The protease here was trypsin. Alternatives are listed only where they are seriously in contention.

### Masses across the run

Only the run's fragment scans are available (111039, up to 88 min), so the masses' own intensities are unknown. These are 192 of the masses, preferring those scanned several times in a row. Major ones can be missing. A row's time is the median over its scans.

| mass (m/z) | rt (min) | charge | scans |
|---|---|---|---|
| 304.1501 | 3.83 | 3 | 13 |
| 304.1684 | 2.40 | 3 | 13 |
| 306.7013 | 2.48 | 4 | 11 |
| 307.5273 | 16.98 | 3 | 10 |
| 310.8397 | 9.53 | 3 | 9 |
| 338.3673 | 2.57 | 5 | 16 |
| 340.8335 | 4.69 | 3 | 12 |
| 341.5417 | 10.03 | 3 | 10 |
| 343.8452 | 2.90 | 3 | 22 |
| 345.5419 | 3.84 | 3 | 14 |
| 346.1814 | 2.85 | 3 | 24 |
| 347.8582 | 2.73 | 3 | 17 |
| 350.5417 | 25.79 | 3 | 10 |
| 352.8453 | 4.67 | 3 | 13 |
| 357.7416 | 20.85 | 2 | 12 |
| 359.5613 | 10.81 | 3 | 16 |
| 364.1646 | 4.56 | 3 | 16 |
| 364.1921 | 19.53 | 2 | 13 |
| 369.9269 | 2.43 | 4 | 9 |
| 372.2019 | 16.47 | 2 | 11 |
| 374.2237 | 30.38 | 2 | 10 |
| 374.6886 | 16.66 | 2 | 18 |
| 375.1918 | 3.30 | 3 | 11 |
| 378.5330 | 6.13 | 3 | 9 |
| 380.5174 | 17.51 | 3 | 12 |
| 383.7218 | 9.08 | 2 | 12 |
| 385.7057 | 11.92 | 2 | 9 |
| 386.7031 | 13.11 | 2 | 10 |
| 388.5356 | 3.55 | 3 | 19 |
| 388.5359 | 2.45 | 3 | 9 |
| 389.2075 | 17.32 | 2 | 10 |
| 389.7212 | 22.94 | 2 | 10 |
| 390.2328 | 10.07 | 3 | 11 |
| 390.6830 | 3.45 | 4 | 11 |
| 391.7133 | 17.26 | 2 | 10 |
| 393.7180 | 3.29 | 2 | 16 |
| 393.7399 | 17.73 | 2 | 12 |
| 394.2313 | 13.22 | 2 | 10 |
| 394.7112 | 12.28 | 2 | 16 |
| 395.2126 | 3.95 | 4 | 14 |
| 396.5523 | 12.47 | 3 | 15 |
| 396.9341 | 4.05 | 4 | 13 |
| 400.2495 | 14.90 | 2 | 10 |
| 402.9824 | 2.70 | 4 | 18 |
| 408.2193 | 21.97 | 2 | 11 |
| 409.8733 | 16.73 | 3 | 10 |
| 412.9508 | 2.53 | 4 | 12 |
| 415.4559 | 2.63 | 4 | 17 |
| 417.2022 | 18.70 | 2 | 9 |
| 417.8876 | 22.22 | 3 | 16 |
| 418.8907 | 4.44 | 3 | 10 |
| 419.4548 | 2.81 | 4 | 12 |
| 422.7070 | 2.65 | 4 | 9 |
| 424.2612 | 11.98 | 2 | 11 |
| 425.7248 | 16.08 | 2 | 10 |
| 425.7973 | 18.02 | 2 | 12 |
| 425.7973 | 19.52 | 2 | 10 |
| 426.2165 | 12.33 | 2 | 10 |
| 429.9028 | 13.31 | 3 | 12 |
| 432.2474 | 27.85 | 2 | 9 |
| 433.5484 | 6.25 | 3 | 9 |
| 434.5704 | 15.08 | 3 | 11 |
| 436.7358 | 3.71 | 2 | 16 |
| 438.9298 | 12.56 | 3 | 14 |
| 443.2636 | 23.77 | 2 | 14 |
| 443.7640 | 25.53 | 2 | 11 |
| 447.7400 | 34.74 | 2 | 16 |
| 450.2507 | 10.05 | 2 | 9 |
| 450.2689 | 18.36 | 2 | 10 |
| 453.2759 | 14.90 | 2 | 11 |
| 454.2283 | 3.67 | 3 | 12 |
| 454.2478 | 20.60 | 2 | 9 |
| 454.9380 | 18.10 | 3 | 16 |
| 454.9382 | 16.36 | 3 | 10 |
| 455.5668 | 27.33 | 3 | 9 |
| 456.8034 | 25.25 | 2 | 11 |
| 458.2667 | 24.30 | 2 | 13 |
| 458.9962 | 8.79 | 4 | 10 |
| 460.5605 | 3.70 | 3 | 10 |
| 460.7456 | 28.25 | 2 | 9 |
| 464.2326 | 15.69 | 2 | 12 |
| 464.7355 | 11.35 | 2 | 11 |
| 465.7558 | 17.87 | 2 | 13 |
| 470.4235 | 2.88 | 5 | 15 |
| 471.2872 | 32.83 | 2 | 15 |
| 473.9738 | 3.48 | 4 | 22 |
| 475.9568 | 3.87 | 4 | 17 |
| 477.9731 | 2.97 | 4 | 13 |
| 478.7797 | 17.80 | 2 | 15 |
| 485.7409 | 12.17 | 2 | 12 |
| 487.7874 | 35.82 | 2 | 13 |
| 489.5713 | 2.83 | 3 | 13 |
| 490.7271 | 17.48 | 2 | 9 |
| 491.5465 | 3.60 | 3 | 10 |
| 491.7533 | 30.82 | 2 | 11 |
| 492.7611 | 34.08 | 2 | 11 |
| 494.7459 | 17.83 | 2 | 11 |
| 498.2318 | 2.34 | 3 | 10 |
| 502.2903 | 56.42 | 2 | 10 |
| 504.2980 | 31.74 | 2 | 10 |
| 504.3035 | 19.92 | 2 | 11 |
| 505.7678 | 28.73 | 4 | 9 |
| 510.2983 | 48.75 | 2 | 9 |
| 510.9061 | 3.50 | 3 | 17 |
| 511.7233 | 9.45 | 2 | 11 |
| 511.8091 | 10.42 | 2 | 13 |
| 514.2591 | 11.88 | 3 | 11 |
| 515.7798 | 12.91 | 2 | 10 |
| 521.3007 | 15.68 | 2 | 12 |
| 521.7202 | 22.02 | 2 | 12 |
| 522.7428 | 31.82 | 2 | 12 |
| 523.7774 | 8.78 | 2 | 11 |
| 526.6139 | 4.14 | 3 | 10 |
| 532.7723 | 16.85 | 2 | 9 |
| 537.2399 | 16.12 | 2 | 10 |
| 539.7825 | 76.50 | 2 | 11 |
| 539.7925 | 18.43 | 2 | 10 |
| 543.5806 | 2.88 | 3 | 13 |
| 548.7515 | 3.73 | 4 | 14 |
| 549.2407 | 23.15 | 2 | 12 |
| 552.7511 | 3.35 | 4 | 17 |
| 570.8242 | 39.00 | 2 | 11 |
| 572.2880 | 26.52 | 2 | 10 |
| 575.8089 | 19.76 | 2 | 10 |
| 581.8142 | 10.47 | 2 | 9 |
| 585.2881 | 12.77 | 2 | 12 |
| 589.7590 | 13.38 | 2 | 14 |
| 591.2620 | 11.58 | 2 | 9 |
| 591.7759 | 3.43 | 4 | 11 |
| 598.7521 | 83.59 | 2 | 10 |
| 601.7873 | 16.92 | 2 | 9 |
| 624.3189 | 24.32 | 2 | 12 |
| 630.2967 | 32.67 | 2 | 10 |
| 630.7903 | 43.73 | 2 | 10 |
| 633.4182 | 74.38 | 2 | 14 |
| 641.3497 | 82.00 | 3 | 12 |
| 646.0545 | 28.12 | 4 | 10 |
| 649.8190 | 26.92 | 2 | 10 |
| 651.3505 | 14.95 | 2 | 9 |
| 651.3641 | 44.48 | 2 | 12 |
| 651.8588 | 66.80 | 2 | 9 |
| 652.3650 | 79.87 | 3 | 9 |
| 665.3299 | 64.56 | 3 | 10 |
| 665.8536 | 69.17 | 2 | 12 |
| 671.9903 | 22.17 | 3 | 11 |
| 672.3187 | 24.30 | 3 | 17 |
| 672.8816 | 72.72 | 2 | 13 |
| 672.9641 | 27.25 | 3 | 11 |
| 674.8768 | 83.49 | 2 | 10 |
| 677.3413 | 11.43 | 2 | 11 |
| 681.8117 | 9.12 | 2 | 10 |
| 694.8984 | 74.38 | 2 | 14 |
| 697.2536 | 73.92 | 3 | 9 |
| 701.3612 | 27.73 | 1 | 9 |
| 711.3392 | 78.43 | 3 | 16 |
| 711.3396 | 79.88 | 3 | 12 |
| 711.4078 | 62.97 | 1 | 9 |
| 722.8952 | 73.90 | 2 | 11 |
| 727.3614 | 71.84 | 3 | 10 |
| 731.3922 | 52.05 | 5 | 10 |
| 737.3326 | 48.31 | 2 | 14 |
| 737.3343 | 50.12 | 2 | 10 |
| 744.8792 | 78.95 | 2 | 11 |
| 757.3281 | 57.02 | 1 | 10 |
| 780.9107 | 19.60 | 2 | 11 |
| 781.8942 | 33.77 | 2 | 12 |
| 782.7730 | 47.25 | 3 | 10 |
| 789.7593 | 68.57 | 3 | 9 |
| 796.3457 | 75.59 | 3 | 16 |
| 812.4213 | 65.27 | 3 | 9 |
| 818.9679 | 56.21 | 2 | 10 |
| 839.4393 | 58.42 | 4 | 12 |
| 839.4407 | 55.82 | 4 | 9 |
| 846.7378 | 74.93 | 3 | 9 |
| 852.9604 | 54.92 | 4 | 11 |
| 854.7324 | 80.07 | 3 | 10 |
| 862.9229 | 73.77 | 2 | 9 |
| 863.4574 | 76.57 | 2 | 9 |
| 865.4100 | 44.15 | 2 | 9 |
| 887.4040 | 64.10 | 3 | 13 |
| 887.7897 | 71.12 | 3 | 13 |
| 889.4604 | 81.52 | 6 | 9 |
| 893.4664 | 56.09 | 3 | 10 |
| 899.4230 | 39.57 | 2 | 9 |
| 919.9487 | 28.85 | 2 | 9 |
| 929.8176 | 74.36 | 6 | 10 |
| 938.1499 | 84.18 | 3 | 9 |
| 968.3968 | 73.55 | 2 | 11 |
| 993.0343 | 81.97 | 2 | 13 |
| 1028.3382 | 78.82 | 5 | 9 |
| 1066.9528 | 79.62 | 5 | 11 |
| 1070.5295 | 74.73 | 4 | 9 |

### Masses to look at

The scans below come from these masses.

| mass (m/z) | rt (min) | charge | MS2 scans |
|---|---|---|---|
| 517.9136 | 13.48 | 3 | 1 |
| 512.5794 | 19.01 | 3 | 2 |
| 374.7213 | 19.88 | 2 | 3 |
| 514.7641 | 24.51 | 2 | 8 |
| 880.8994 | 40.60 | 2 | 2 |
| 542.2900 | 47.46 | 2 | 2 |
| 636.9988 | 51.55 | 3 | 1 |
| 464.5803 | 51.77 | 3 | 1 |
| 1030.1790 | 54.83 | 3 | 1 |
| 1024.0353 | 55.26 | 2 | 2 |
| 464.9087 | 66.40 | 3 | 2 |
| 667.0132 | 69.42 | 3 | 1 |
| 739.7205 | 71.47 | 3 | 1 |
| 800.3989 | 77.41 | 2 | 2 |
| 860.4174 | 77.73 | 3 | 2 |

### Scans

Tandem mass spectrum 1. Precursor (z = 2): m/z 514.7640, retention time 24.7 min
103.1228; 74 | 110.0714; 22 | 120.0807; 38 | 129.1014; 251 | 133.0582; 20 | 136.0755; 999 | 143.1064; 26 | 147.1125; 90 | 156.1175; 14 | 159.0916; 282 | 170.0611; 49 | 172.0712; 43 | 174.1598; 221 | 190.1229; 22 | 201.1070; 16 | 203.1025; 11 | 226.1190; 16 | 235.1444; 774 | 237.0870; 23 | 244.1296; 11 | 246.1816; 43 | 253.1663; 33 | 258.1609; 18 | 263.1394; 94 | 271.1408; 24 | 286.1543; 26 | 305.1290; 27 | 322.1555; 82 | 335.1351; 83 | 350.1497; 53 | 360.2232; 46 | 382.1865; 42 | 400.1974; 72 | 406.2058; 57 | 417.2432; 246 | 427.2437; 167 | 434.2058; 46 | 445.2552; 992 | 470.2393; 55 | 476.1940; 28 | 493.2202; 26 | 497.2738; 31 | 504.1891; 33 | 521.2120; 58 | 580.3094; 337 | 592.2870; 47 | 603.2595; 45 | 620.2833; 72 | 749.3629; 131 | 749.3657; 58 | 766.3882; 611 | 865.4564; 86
Best hit: YVWYGNVK, probability 0.99
Peaks accounted for: y1 = 147.1125, y2 = 246.1816, y3 = 360.2232, y4 = 417.2432, y5 = 580.3094, y6 = 766.3882, y7 = 865.4564, b2 = 263.1394, y1-H2O = 129.1014, y6-NH3 = 749.3629, a2 = 235.1444, int GN = 172.0712, int VW-CO = 258.1609, int GNV = 271.1408, int VW = 286.1543, int WY-CO = 322.1555, int YGN = 335.1351, int WY = 350.1497, int YGNV = 434.2058, int WYGN = 521.2120, immonium Y = 136.0755, immonium W = 159.0916

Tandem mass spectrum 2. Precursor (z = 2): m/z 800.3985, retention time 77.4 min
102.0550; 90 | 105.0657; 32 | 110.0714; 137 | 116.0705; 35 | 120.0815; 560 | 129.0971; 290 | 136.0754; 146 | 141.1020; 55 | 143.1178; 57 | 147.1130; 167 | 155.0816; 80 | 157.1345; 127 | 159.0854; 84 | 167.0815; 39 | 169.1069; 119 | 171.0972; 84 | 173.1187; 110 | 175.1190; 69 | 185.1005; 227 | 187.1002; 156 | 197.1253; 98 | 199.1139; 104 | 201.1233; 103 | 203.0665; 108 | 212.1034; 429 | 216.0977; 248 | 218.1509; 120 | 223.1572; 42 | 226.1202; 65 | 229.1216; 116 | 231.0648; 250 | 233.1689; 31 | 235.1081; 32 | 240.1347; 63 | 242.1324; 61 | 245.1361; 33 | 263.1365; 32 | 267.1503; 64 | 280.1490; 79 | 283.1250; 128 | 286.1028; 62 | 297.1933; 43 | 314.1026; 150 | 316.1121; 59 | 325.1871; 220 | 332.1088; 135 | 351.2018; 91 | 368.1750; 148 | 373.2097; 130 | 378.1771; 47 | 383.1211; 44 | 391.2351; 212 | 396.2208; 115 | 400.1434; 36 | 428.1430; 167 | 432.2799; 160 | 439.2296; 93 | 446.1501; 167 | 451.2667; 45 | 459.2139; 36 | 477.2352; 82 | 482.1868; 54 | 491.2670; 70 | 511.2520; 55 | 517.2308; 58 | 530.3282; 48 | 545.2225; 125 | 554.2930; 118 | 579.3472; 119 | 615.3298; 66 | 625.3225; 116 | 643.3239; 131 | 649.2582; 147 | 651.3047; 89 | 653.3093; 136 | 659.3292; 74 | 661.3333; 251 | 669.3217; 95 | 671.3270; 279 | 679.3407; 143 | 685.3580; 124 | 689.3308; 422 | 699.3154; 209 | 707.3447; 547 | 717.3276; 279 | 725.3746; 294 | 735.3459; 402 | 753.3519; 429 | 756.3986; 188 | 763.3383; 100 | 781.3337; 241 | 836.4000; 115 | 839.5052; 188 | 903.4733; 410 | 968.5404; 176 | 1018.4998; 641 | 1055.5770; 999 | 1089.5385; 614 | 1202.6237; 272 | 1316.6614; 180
Best hit: DDTNVSEIFFTLAK, probability 0.99
Peaks accounted for: y1 = 147.1130, y2 = 218.1509, y4 = 432.2799, y5 = 579.3472, y7 = 839.5052, y8 = 968.5404, y9 = 1055.5770, y12(2+) = 685.3580, b2 = 231.0648, b3 = 332.1088, b4 = 446.1501, b5 = 545.2225, y2-NH3 = 201.1233, b3-H2O = 314.1026, b4-H2O = 428.1430, a2 = 203.0665, int SEIF = 477.2352, immonium E = 102.0550, immonium F = 120.0815

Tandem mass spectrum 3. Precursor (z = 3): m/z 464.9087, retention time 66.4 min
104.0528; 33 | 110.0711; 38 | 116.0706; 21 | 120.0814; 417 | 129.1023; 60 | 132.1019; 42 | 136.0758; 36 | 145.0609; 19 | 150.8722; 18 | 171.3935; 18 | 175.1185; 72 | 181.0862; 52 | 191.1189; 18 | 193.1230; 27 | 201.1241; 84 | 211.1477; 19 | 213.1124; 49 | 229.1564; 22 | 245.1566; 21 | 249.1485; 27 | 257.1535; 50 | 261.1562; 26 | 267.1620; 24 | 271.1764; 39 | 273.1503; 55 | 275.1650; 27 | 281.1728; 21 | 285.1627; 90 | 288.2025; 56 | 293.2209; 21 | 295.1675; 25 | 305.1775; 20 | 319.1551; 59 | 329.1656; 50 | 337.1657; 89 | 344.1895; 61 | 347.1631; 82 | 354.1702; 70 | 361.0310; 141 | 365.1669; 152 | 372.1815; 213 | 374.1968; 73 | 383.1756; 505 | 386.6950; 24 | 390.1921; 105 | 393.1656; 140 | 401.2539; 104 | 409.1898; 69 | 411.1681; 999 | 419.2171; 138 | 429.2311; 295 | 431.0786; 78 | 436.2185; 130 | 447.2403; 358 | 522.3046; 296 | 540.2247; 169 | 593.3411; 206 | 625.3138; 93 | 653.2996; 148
Best hit: N[Deamidated]GVHMIFASFIR, probability 0.95
Peaks accounted for: y1 = 175.1185, y2 = 288.2025, y4 = 522.3046, y5 = 593.3411, b4 = 409.1898, b5 = 540.2247, b6 = 653.2996, b8(2+) = 436.2185, y2-NH3 = 271.1764, a2 = 145.0609, a6 = 625.3138, immonium M = 104.0528, immonium H = 110.0711, immonium F = 120.0814

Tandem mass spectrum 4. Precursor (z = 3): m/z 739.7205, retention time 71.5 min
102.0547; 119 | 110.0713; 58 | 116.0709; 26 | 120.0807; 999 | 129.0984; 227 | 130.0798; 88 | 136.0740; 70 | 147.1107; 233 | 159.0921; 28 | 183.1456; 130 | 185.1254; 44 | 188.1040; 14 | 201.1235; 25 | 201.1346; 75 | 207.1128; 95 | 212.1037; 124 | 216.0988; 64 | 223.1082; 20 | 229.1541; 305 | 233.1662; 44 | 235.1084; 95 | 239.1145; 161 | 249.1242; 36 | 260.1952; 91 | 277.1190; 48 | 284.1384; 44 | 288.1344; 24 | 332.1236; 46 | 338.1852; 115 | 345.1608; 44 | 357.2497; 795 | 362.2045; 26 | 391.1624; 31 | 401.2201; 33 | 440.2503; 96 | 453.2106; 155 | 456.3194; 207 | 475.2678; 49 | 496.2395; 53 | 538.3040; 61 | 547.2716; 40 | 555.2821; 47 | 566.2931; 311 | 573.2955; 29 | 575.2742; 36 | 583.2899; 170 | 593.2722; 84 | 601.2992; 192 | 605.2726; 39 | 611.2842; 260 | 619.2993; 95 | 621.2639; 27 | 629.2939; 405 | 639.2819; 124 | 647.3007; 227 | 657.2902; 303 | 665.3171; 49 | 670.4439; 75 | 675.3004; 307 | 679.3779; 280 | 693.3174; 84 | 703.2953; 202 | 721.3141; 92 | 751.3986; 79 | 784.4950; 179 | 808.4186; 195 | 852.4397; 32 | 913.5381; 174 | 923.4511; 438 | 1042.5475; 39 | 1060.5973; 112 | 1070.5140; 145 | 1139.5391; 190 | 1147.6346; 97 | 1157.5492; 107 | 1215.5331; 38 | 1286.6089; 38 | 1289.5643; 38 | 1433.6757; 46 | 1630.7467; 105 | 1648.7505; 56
Best hit: THVDILEDFSFENTIVPLK, probability 0.99
Peaks accounted for: y1 = 147.1107, y2 = 260.1952, y3 = 357.2497, y4 = 456.3194, y6 = 670.4439, y7 = 784.4950, y8 = 913.5381, y9 = 1060.5973, y10 = 1147.6346, b2 = 239.1145, b3 = 338.1852, b4 = 453.2106, b5 = 566.2931, b6 = 679.3779, b7 = 808.4186, b8 = 923.4511, b9 = 1070.5140, b10 = 1157.5492, b12 = 1433.6757, b14 = 1648.7505, b10-H2O = 1139.5391, b11-H2O = 1286.6089, b14-H2O = 1630.7467, int NT-CO = 188.1040, int FS-CO = 207.1128, int NT = 216.0988, int FS = 235.1084, int FE-CO = 249.1242, int FE = 277.1190, int FEN = 391.1624, immonium E = 102.0547, immonium H = 110.0713, immonium F = 120.0807

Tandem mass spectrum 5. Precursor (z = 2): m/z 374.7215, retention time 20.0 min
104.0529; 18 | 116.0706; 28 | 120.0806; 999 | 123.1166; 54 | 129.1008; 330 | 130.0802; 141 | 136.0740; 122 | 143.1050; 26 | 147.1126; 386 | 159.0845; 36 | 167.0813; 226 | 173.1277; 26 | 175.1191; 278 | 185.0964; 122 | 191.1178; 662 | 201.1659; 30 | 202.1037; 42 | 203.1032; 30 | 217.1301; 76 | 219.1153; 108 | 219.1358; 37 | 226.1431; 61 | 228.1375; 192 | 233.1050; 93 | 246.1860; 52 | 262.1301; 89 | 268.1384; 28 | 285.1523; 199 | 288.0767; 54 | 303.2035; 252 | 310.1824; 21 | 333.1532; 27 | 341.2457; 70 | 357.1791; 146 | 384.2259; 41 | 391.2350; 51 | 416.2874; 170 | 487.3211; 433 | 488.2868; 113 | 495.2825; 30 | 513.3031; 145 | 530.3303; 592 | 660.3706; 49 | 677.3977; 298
Best hit: AFGGGVLK, probability 0.90
Peaks accounted for: y1 = 147.1126, y4 = 416.2874, y6 = 530.3303, y7 = 677.3977, b2 = 219.1153, b4 = 333.1532, y1-H2O = 129.1008, y6-NH3 = 513.3031, y7-NH3 = 660.3706, a2 = 191.1178, immonium F = 120.0806

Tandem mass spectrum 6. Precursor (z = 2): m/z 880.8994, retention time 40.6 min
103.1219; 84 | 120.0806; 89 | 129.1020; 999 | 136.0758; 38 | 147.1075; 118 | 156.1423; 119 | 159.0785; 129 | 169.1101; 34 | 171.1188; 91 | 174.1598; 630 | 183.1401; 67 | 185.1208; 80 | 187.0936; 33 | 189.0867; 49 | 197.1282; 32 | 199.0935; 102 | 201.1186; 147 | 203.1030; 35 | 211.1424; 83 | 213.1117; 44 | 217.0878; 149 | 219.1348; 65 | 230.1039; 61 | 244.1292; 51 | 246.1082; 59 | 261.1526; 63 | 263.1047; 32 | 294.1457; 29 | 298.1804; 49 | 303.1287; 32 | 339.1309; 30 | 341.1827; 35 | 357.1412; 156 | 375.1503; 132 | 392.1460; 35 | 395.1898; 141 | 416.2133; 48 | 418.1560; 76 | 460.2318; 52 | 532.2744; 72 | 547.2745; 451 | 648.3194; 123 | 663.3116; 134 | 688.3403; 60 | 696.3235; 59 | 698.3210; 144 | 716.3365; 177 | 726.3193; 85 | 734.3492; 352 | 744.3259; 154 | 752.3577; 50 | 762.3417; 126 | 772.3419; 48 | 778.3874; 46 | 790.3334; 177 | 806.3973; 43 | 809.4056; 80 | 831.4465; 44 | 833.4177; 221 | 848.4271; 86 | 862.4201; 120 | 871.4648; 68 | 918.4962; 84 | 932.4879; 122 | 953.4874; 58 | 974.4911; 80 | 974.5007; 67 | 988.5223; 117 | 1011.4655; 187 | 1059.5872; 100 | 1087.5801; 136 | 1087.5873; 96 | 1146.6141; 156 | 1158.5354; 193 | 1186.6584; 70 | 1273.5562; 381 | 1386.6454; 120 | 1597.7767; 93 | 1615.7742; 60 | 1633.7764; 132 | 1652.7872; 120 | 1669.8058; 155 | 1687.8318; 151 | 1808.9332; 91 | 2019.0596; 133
Best hit: SASEIDFEFSTPESSK, probability 0.99
Peaks accounted for: y5 = 547.2745, y6 = 648.3194, y9 = 1011.4655, y10 = 1158.5354, y11 = 1273.5562, y12 = 1386.6454, b2 = 159.0785, b3 = 246.1082, b4 = 375.1503, y1-H2O = 129.1020, b4-H2O = 357.1412, immonium F = 120.0806

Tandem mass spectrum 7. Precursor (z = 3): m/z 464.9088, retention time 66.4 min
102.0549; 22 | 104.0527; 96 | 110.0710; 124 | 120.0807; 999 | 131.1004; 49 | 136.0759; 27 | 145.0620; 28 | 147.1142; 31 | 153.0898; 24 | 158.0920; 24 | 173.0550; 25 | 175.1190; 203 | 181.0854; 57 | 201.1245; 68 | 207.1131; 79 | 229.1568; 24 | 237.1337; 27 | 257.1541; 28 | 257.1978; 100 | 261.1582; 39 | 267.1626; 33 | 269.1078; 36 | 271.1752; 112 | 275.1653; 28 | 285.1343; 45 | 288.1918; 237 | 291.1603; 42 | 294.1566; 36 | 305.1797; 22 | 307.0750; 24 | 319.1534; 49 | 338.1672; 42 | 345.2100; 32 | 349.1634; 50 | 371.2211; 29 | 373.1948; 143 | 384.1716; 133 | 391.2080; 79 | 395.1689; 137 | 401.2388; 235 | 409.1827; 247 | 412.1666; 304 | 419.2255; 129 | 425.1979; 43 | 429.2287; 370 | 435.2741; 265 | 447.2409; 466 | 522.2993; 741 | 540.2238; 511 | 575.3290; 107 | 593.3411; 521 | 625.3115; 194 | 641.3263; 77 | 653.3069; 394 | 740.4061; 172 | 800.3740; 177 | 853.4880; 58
The same precursor as scan 3 and at about the same time. The peaks in common include that scan's b4, b5, b6, y1, y4 and y5.
Best hit: N[Deamidated]GVHMIFASFIR, probability 0.98
Peaks accounted for: y1 = 175.1190, y3 = 435.2741, y4 = 522.2993, y5 = 593.3411, y6 = 740.4061, y7 = 853.4880, b2 = 173.0550, b4 = 409.1827, b5 = 540.2238, b6 = 653.3069, b7 = 800.3740, y1-NH3 = 158.0920, y2-NH3 = 271.1752, y5-H2O = 575.3290, a2 = 145.0620, a6 = 625.3115, int VH = 237.1337, int IF = 261.1582, int HM = 269.1078, int GVH = 294.1566, int IFAS = 419.2255, int GVHM = 425.1979, immonium M = 104.0527, immonium H = 110.0710, immonium F = 120.0807

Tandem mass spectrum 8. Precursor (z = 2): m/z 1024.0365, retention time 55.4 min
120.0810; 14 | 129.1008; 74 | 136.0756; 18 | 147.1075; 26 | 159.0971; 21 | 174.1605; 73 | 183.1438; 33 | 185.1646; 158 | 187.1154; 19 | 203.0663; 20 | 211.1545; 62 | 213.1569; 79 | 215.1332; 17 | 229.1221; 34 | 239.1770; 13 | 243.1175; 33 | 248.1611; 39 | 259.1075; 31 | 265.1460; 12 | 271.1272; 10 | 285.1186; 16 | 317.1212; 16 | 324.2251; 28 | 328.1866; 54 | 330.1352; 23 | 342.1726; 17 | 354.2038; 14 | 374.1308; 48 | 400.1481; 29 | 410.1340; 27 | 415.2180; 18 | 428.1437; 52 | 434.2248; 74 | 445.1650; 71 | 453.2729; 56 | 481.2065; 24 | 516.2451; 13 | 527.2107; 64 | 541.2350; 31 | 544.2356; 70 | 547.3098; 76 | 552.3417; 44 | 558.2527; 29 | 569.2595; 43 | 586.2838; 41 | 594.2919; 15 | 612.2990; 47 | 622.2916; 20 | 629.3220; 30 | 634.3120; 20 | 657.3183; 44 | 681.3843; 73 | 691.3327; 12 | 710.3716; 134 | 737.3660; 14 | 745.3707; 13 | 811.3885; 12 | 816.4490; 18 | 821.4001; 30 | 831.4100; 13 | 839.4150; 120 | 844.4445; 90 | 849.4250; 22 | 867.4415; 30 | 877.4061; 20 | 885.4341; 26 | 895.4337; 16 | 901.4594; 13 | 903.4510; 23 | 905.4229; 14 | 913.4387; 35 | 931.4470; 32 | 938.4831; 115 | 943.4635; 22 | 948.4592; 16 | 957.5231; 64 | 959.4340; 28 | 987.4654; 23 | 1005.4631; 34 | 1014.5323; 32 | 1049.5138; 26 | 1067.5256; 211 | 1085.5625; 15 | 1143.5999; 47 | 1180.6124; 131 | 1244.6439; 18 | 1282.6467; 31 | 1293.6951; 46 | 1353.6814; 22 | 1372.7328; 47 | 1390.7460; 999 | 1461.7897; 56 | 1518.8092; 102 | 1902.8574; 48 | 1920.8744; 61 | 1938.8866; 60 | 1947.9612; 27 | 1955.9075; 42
Best hit: VIDSNGAPLIEVEYLGETK, probability 0.99
Peaks accounted for: y2 = 248.1611, y4 = 434.2248, y5 = 547.3098, y6 = 710.3716, y7 = 839.4150, y8 = 938.4831, y9 = 1067.5256, y10 = 1180.6124, y11 = 1293.6951, y12 = 1390.7460, y13 = 1461.7897, y14 = 1518.8092, b2 = 213.1569, b3 = 328.1866, b4 = 415.2180, b6 = 586.2838, b7 = 657.3183, y1-H2O = 129.1008, y7-H2O = 821.4001, y9-H2O = 1049.5138, y12-H2O = 1372.7328, b6-NH3 = 569.2595, a2 = 185.1646, a7 = 629.3220, int DS = 203.0663, int DSNG = 374.1308, int PLIE = 453.2729, int PLIEV = 552.3417, int PLIEVE = 681.3843, immonium Y = 136.0756

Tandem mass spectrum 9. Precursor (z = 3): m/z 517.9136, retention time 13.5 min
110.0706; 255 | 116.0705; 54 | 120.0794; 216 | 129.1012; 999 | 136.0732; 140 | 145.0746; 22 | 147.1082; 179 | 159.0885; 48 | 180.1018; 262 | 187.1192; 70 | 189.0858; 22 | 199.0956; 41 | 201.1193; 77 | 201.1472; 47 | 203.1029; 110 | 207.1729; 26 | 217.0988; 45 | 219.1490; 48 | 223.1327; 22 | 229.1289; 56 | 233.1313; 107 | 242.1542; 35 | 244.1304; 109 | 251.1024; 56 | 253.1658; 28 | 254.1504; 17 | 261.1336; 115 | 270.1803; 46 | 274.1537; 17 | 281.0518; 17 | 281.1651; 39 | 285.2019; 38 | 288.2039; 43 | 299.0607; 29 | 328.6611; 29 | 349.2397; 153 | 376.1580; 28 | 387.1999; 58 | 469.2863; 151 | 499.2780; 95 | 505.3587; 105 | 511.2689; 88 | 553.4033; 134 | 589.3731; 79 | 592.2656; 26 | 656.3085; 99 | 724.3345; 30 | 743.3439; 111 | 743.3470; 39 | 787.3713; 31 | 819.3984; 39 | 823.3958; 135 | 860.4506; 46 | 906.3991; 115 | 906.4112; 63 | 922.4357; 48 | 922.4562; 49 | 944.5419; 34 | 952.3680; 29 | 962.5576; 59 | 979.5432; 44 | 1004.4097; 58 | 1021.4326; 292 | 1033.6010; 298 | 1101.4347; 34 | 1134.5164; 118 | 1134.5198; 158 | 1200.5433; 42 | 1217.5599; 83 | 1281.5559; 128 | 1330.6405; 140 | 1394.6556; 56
Best hit: GVLM[Oxidation]IDYSHGNSNK picked at isotope +1, probability 0.99
Peaks accounted for: y6 = 656.3085, y6(2+) = 328.6611, y7 = 743.3439, y8 = 906.4112, y9 = 1021.4326, y10 = 1134.5164, y11 = 1281.5559, y12 = 1394.6556, b3 = 270.1803, y2-NH3 = 244.1304, y9-NH3 = 1004.4097, y11-CH4SO = 1217.5599, y12-CH4SO = 1330.6405, a2 = 129.1012, immonium H = 110.0706, immonium Y = 136.0732

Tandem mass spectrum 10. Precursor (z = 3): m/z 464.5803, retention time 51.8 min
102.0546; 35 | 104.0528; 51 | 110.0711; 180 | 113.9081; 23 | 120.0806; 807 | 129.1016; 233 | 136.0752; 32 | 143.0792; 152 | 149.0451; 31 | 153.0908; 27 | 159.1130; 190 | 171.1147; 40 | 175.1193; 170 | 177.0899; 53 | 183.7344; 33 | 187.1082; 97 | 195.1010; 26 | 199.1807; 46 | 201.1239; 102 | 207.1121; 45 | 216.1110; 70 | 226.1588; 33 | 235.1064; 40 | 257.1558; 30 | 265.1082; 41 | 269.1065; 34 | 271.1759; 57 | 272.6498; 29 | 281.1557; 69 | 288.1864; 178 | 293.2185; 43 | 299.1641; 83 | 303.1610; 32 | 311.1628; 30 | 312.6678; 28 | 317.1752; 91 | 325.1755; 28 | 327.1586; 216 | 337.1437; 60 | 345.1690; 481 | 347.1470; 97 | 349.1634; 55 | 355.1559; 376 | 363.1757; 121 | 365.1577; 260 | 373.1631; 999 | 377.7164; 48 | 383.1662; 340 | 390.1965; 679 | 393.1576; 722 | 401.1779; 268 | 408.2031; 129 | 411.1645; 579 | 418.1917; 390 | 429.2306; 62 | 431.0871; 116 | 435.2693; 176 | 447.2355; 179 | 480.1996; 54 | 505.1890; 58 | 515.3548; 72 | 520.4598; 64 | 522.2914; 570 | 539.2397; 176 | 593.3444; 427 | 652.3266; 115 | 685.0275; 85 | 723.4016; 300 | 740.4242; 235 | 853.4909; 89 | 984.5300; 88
Against scan 3, the neutral mass is about 0.99 Da lighter. The peaks in common include that scan's y1 and y5. Moved by the same mass: scan 3's b4 to 408.2031, b5 to 539.2397, b6 to 652.3266.
Best hit: NGVHMIFASFIR, probability 0.99
Peaks accounted for: y1 = 175.1193, y3 = 435.2693, y5 = 593.3444, y7 = 853.4909, y8 = 984.5300, b4 = 408.2031, b5 = 539.2397, b6 = 652.3266, y2-NH3 = 271.1759, immonium M = 104.0528, immonium H = 110.0711, immonium F = 120.0806

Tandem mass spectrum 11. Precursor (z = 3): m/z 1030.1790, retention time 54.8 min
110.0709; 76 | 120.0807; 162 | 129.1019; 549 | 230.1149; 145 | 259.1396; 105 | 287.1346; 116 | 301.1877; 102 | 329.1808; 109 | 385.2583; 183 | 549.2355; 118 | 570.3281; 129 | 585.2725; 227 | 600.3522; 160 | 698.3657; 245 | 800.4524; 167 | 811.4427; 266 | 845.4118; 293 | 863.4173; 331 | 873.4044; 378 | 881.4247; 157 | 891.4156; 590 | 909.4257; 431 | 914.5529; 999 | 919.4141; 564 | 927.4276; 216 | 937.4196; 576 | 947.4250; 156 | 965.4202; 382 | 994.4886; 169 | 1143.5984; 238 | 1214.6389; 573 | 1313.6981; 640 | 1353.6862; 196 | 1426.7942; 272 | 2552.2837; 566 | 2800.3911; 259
Best hit: ASGAFTGENSVEQIKDVGAEWVILGHSER picked at isotope +2, probability 0.60
Peaks accounted for: y5 = 585.2725, y6 = 698.3657, y7 = 811.4427, y12 = 1353.6862, y23 = 2552.2837, y25 = 2800.3911, b4 = 287.1346, a4 = 259.1396, immonium H = 110.0709, immonium F = 120.0807

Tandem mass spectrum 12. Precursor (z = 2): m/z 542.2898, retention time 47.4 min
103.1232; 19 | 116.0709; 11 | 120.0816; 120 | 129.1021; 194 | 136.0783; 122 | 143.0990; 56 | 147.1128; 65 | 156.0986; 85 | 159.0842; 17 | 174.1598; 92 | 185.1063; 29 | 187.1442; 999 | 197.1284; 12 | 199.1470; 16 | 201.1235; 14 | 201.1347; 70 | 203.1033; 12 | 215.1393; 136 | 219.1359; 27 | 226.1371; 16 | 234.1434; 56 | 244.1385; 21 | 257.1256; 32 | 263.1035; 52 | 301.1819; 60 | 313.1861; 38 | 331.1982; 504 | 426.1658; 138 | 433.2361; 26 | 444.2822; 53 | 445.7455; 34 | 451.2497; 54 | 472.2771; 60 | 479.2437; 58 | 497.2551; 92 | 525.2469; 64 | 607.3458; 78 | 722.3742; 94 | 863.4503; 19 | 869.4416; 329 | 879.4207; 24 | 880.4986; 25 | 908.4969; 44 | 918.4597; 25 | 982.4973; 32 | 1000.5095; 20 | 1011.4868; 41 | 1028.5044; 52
Best hit: TIFDYLPSK, probability 0.99
Peaks accounted for: y1 = 147.1128, y2 = 234.1434, y3 = 331.1982, y4 = 444.2822, y5 = 607.3458, y6 = 722.3742, y7 = 869.4416, b2 = 215.1393, y1-H2O = 129.1021, y3-H2O = 313.1861, b2-H2O = 197.1284, a2 = 187.1442, int FD = 263.1035, int FDY = 426.1658, immonium F = 120.0816, immonium Y = 136.0783

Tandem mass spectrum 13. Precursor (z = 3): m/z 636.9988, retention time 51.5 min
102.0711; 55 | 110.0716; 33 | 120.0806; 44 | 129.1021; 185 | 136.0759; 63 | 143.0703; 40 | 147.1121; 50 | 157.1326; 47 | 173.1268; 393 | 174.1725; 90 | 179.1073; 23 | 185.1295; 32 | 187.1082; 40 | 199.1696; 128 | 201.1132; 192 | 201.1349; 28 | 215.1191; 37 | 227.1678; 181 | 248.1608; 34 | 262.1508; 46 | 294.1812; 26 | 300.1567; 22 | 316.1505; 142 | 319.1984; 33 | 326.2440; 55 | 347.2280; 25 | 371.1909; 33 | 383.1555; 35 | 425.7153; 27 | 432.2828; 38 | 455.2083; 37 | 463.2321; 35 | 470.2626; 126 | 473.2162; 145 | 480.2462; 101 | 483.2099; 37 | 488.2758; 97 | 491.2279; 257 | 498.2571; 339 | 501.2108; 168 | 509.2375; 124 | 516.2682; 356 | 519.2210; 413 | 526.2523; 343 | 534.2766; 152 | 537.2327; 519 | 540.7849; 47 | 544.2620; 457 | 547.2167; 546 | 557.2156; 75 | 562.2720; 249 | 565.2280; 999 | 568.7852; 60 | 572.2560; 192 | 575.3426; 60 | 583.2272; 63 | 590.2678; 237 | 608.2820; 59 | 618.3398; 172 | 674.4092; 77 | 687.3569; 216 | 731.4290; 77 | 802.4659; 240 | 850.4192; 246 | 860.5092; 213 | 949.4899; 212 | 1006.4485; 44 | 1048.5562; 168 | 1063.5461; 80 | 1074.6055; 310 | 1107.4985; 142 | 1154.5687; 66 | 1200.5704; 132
Best hit: EAAEYLASNGVAIADLATK picked at isotope +2, probability 0.90
Peaks accounted for: y1 = 147.1121, y2 = 248.1608, y3 = 319.1984, y4 = 432.2828, y6 = 618.3398, y7 = 731.4290, y8 = 802.4659, b10 = 1006.4485, y1-H2O = 129.1021, b4-H2O = 383.1555, immonium Y = 136.0759

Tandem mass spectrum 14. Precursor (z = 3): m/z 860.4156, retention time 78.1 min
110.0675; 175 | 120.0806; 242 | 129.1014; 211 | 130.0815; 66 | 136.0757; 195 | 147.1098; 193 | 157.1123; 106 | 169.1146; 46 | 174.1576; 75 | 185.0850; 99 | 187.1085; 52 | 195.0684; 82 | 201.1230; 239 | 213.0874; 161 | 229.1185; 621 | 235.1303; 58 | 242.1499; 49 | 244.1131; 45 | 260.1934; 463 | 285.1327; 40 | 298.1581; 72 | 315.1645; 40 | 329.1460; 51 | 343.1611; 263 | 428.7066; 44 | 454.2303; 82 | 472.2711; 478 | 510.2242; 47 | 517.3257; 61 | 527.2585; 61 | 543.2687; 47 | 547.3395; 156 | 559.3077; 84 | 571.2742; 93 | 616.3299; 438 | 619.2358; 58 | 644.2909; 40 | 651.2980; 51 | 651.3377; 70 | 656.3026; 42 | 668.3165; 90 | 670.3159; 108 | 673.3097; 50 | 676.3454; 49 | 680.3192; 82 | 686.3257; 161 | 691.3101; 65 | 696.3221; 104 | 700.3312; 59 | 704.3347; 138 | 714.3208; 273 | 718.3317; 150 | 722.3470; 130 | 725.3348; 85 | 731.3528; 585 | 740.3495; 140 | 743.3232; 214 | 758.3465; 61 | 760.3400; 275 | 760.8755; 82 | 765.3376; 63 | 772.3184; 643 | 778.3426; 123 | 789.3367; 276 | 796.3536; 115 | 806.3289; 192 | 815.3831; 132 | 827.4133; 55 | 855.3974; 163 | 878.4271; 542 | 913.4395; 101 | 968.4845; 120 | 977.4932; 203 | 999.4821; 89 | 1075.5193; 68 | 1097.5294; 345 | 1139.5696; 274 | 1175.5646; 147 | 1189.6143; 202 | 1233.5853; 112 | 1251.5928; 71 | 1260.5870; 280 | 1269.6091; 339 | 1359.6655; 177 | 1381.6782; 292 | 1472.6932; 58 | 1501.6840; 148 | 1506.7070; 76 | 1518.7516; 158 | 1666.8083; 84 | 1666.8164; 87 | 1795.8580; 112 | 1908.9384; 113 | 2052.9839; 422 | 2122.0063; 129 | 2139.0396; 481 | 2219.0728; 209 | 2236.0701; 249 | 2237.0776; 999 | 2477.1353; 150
Best hit: LDNPSGSLEFHLEYVFN[Deamidated]GSPDIK, probability 0.99
Peaks accounted for: y2 = 260.1934, y4 = 472.2711, y5 = 559.3077, y6 = 616.3299, y7 = 731.3528, y8 = 878.4271, y9 = 977.4932, y11 = 1269.6091, y14 = 1666.8083, y15 = 1795.8580, y16 = 1908.9384, y18 = 2052.9839, y20 = 2237.0776, y22(2+) = 1233.5853, b2 = 229.1185, b3 = 343.1611, y1-H2O = 129.1014, y7-NH3 = 714.3208, y11-H2O = 1251.5928, y19-H2O = 2122.0063, y20-H2O = 2219.0728, b5-NH3 = 510.2242, a2 = 201.1230, a3 = 315.1645, int PD = 213.0874, int FH = 285.1327, int PSGS = 329.1460, int LEFH = 527.2585, int PSGSLE = 571.2742, immonium F = 120.0806, immonium Y = 136.0757

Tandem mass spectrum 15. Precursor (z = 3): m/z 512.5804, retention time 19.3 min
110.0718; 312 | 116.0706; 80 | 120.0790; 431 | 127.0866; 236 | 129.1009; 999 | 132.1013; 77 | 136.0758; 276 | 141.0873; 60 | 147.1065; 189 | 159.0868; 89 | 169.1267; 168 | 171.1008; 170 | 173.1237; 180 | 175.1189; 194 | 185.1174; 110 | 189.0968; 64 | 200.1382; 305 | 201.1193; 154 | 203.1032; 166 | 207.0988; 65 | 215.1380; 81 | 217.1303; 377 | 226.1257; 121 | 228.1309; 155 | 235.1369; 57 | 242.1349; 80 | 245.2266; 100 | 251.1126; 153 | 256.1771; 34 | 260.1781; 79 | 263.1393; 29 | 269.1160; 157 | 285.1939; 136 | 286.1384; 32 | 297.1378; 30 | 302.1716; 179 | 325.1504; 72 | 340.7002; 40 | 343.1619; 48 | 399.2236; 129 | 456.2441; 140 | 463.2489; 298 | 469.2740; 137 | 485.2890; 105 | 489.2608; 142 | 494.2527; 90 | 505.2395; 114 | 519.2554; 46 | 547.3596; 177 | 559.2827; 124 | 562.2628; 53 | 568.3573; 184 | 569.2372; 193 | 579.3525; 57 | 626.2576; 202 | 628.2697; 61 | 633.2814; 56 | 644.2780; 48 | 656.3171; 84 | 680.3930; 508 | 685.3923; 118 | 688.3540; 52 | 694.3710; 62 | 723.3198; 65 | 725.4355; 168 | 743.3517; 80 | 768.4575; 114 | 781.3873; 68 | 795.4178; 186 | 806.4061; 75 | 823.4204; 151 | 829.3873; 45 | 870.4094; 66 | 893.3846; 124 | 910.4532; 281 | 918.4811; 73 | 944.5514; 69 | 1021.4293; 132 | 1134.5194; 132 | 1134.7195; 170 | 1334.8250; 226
Best hit: GVLMIDYSHGNSNK picked at isotope +1, probability 0.70
Peaks accounted for: y5 = 519.2554, y6 = 656.3171, y7 = 743.3517, y9 = 1021.4293, y10 = 1134.5194, y11(2+) = 633.2814, a2 = 129.1009, immonium H = 110.0718, immonium Y = 136.0758

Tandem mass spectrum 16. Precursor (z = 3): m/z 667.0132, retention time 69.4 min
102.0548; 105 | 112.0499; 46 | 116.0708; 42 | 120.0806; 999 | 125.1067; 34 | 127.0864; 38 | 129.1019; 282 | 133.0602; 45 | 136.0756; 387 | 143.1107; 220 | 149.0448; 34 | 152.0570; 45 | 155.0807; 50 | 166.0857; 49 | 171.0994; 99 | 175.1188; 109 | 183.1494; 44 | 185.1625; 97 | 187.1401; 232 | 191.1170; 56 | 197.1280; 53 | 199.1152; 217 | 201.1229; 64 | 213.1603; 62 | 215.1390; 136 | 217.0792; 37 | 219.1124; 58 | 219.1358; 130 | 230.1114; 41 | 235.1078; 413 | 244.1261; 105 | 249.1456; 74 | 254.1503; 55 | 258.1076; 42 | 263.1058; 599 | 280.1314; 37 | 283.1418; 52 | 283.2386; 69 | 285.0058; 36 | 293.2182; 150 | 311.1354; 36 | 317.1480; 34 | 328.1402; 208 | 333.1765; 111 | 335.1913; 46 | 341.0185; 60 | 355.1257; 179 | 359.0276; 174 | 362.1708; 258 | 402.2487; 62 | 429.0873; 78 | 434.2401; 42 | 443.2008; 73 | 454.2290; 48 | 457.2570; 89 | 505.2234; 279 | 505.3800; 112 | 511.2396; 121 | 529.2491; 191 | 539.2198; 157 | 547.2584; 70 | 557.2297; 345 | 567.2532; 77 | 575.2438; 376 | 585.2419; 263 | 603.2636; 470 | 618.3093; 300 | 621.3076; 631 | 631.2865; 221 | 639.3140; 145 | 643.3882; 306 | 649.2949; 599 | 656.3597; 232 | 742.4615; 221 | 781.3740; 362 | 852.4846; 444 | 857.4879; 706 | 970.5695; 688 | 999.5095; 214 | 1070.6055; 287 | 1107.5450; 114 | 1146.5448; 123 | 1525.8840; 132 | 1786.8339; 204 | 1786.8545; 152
Best hit: KGLLDEPVFAFYLGDADK picked at isotope +1, probability 0.90
Peaks accounted for: y3 = 333.1765, y5 = 505.2234, y6 = 618.3093, y7 = 781.3740, y10 = 1146.5448, b6 = 656.3597, b8 = 852.4846, y1-H2O = 129.1019, y2-H2O = 244.1261, parent(2+) = 999.5095, immonium E = 102.0548, immonium F = 120.0806, immonium Y = 136.0756

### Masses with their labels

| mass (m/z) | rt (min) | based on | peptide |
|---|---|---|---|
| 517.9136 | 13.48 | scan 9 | GVLM[Oxidation]IDYSHGNSNK picked at isotope +1 |
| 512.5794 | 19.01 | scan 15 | GVLMIDYSHGNSNK picked at isotope +1 (uncertain) |
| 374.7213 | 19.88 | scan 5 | AFGGGVLK |
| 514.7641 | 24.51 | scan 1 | YVWYGNVK |
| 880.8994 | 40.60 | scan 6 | SASEIDFEFSTPESSK |
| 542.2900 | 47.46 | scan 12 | TIFDYLPSK |
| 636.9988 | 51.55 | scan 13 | EAAEYLASNGVAIADLATK picked at isotope +2 |
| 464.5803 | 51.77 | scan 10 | NGVHMIFASFIR |
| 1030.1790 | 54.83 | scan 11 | ASGAFTGENSVEQIKDVGAEWVILGHSER picked at isotope +2 (uncertain) |
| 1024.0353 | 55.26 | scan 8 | VIDSNGAPLIEVEYLGETK |
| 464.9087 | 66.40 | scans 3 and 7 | N[Deamidated]GVHMIFASFIR |
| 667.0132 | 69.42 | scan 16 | KGLLDEPVFAFYLGDADK picked at isotope +1 |
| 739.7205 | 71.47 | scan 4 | THVDILEDFSFENTIVPLK |
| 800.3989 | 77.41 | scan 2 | DDTNVSEIFFTLAK |
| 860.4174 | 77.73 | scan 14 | LDNPSGSLEFHLEYVFN[Deamidated]GSPDIK |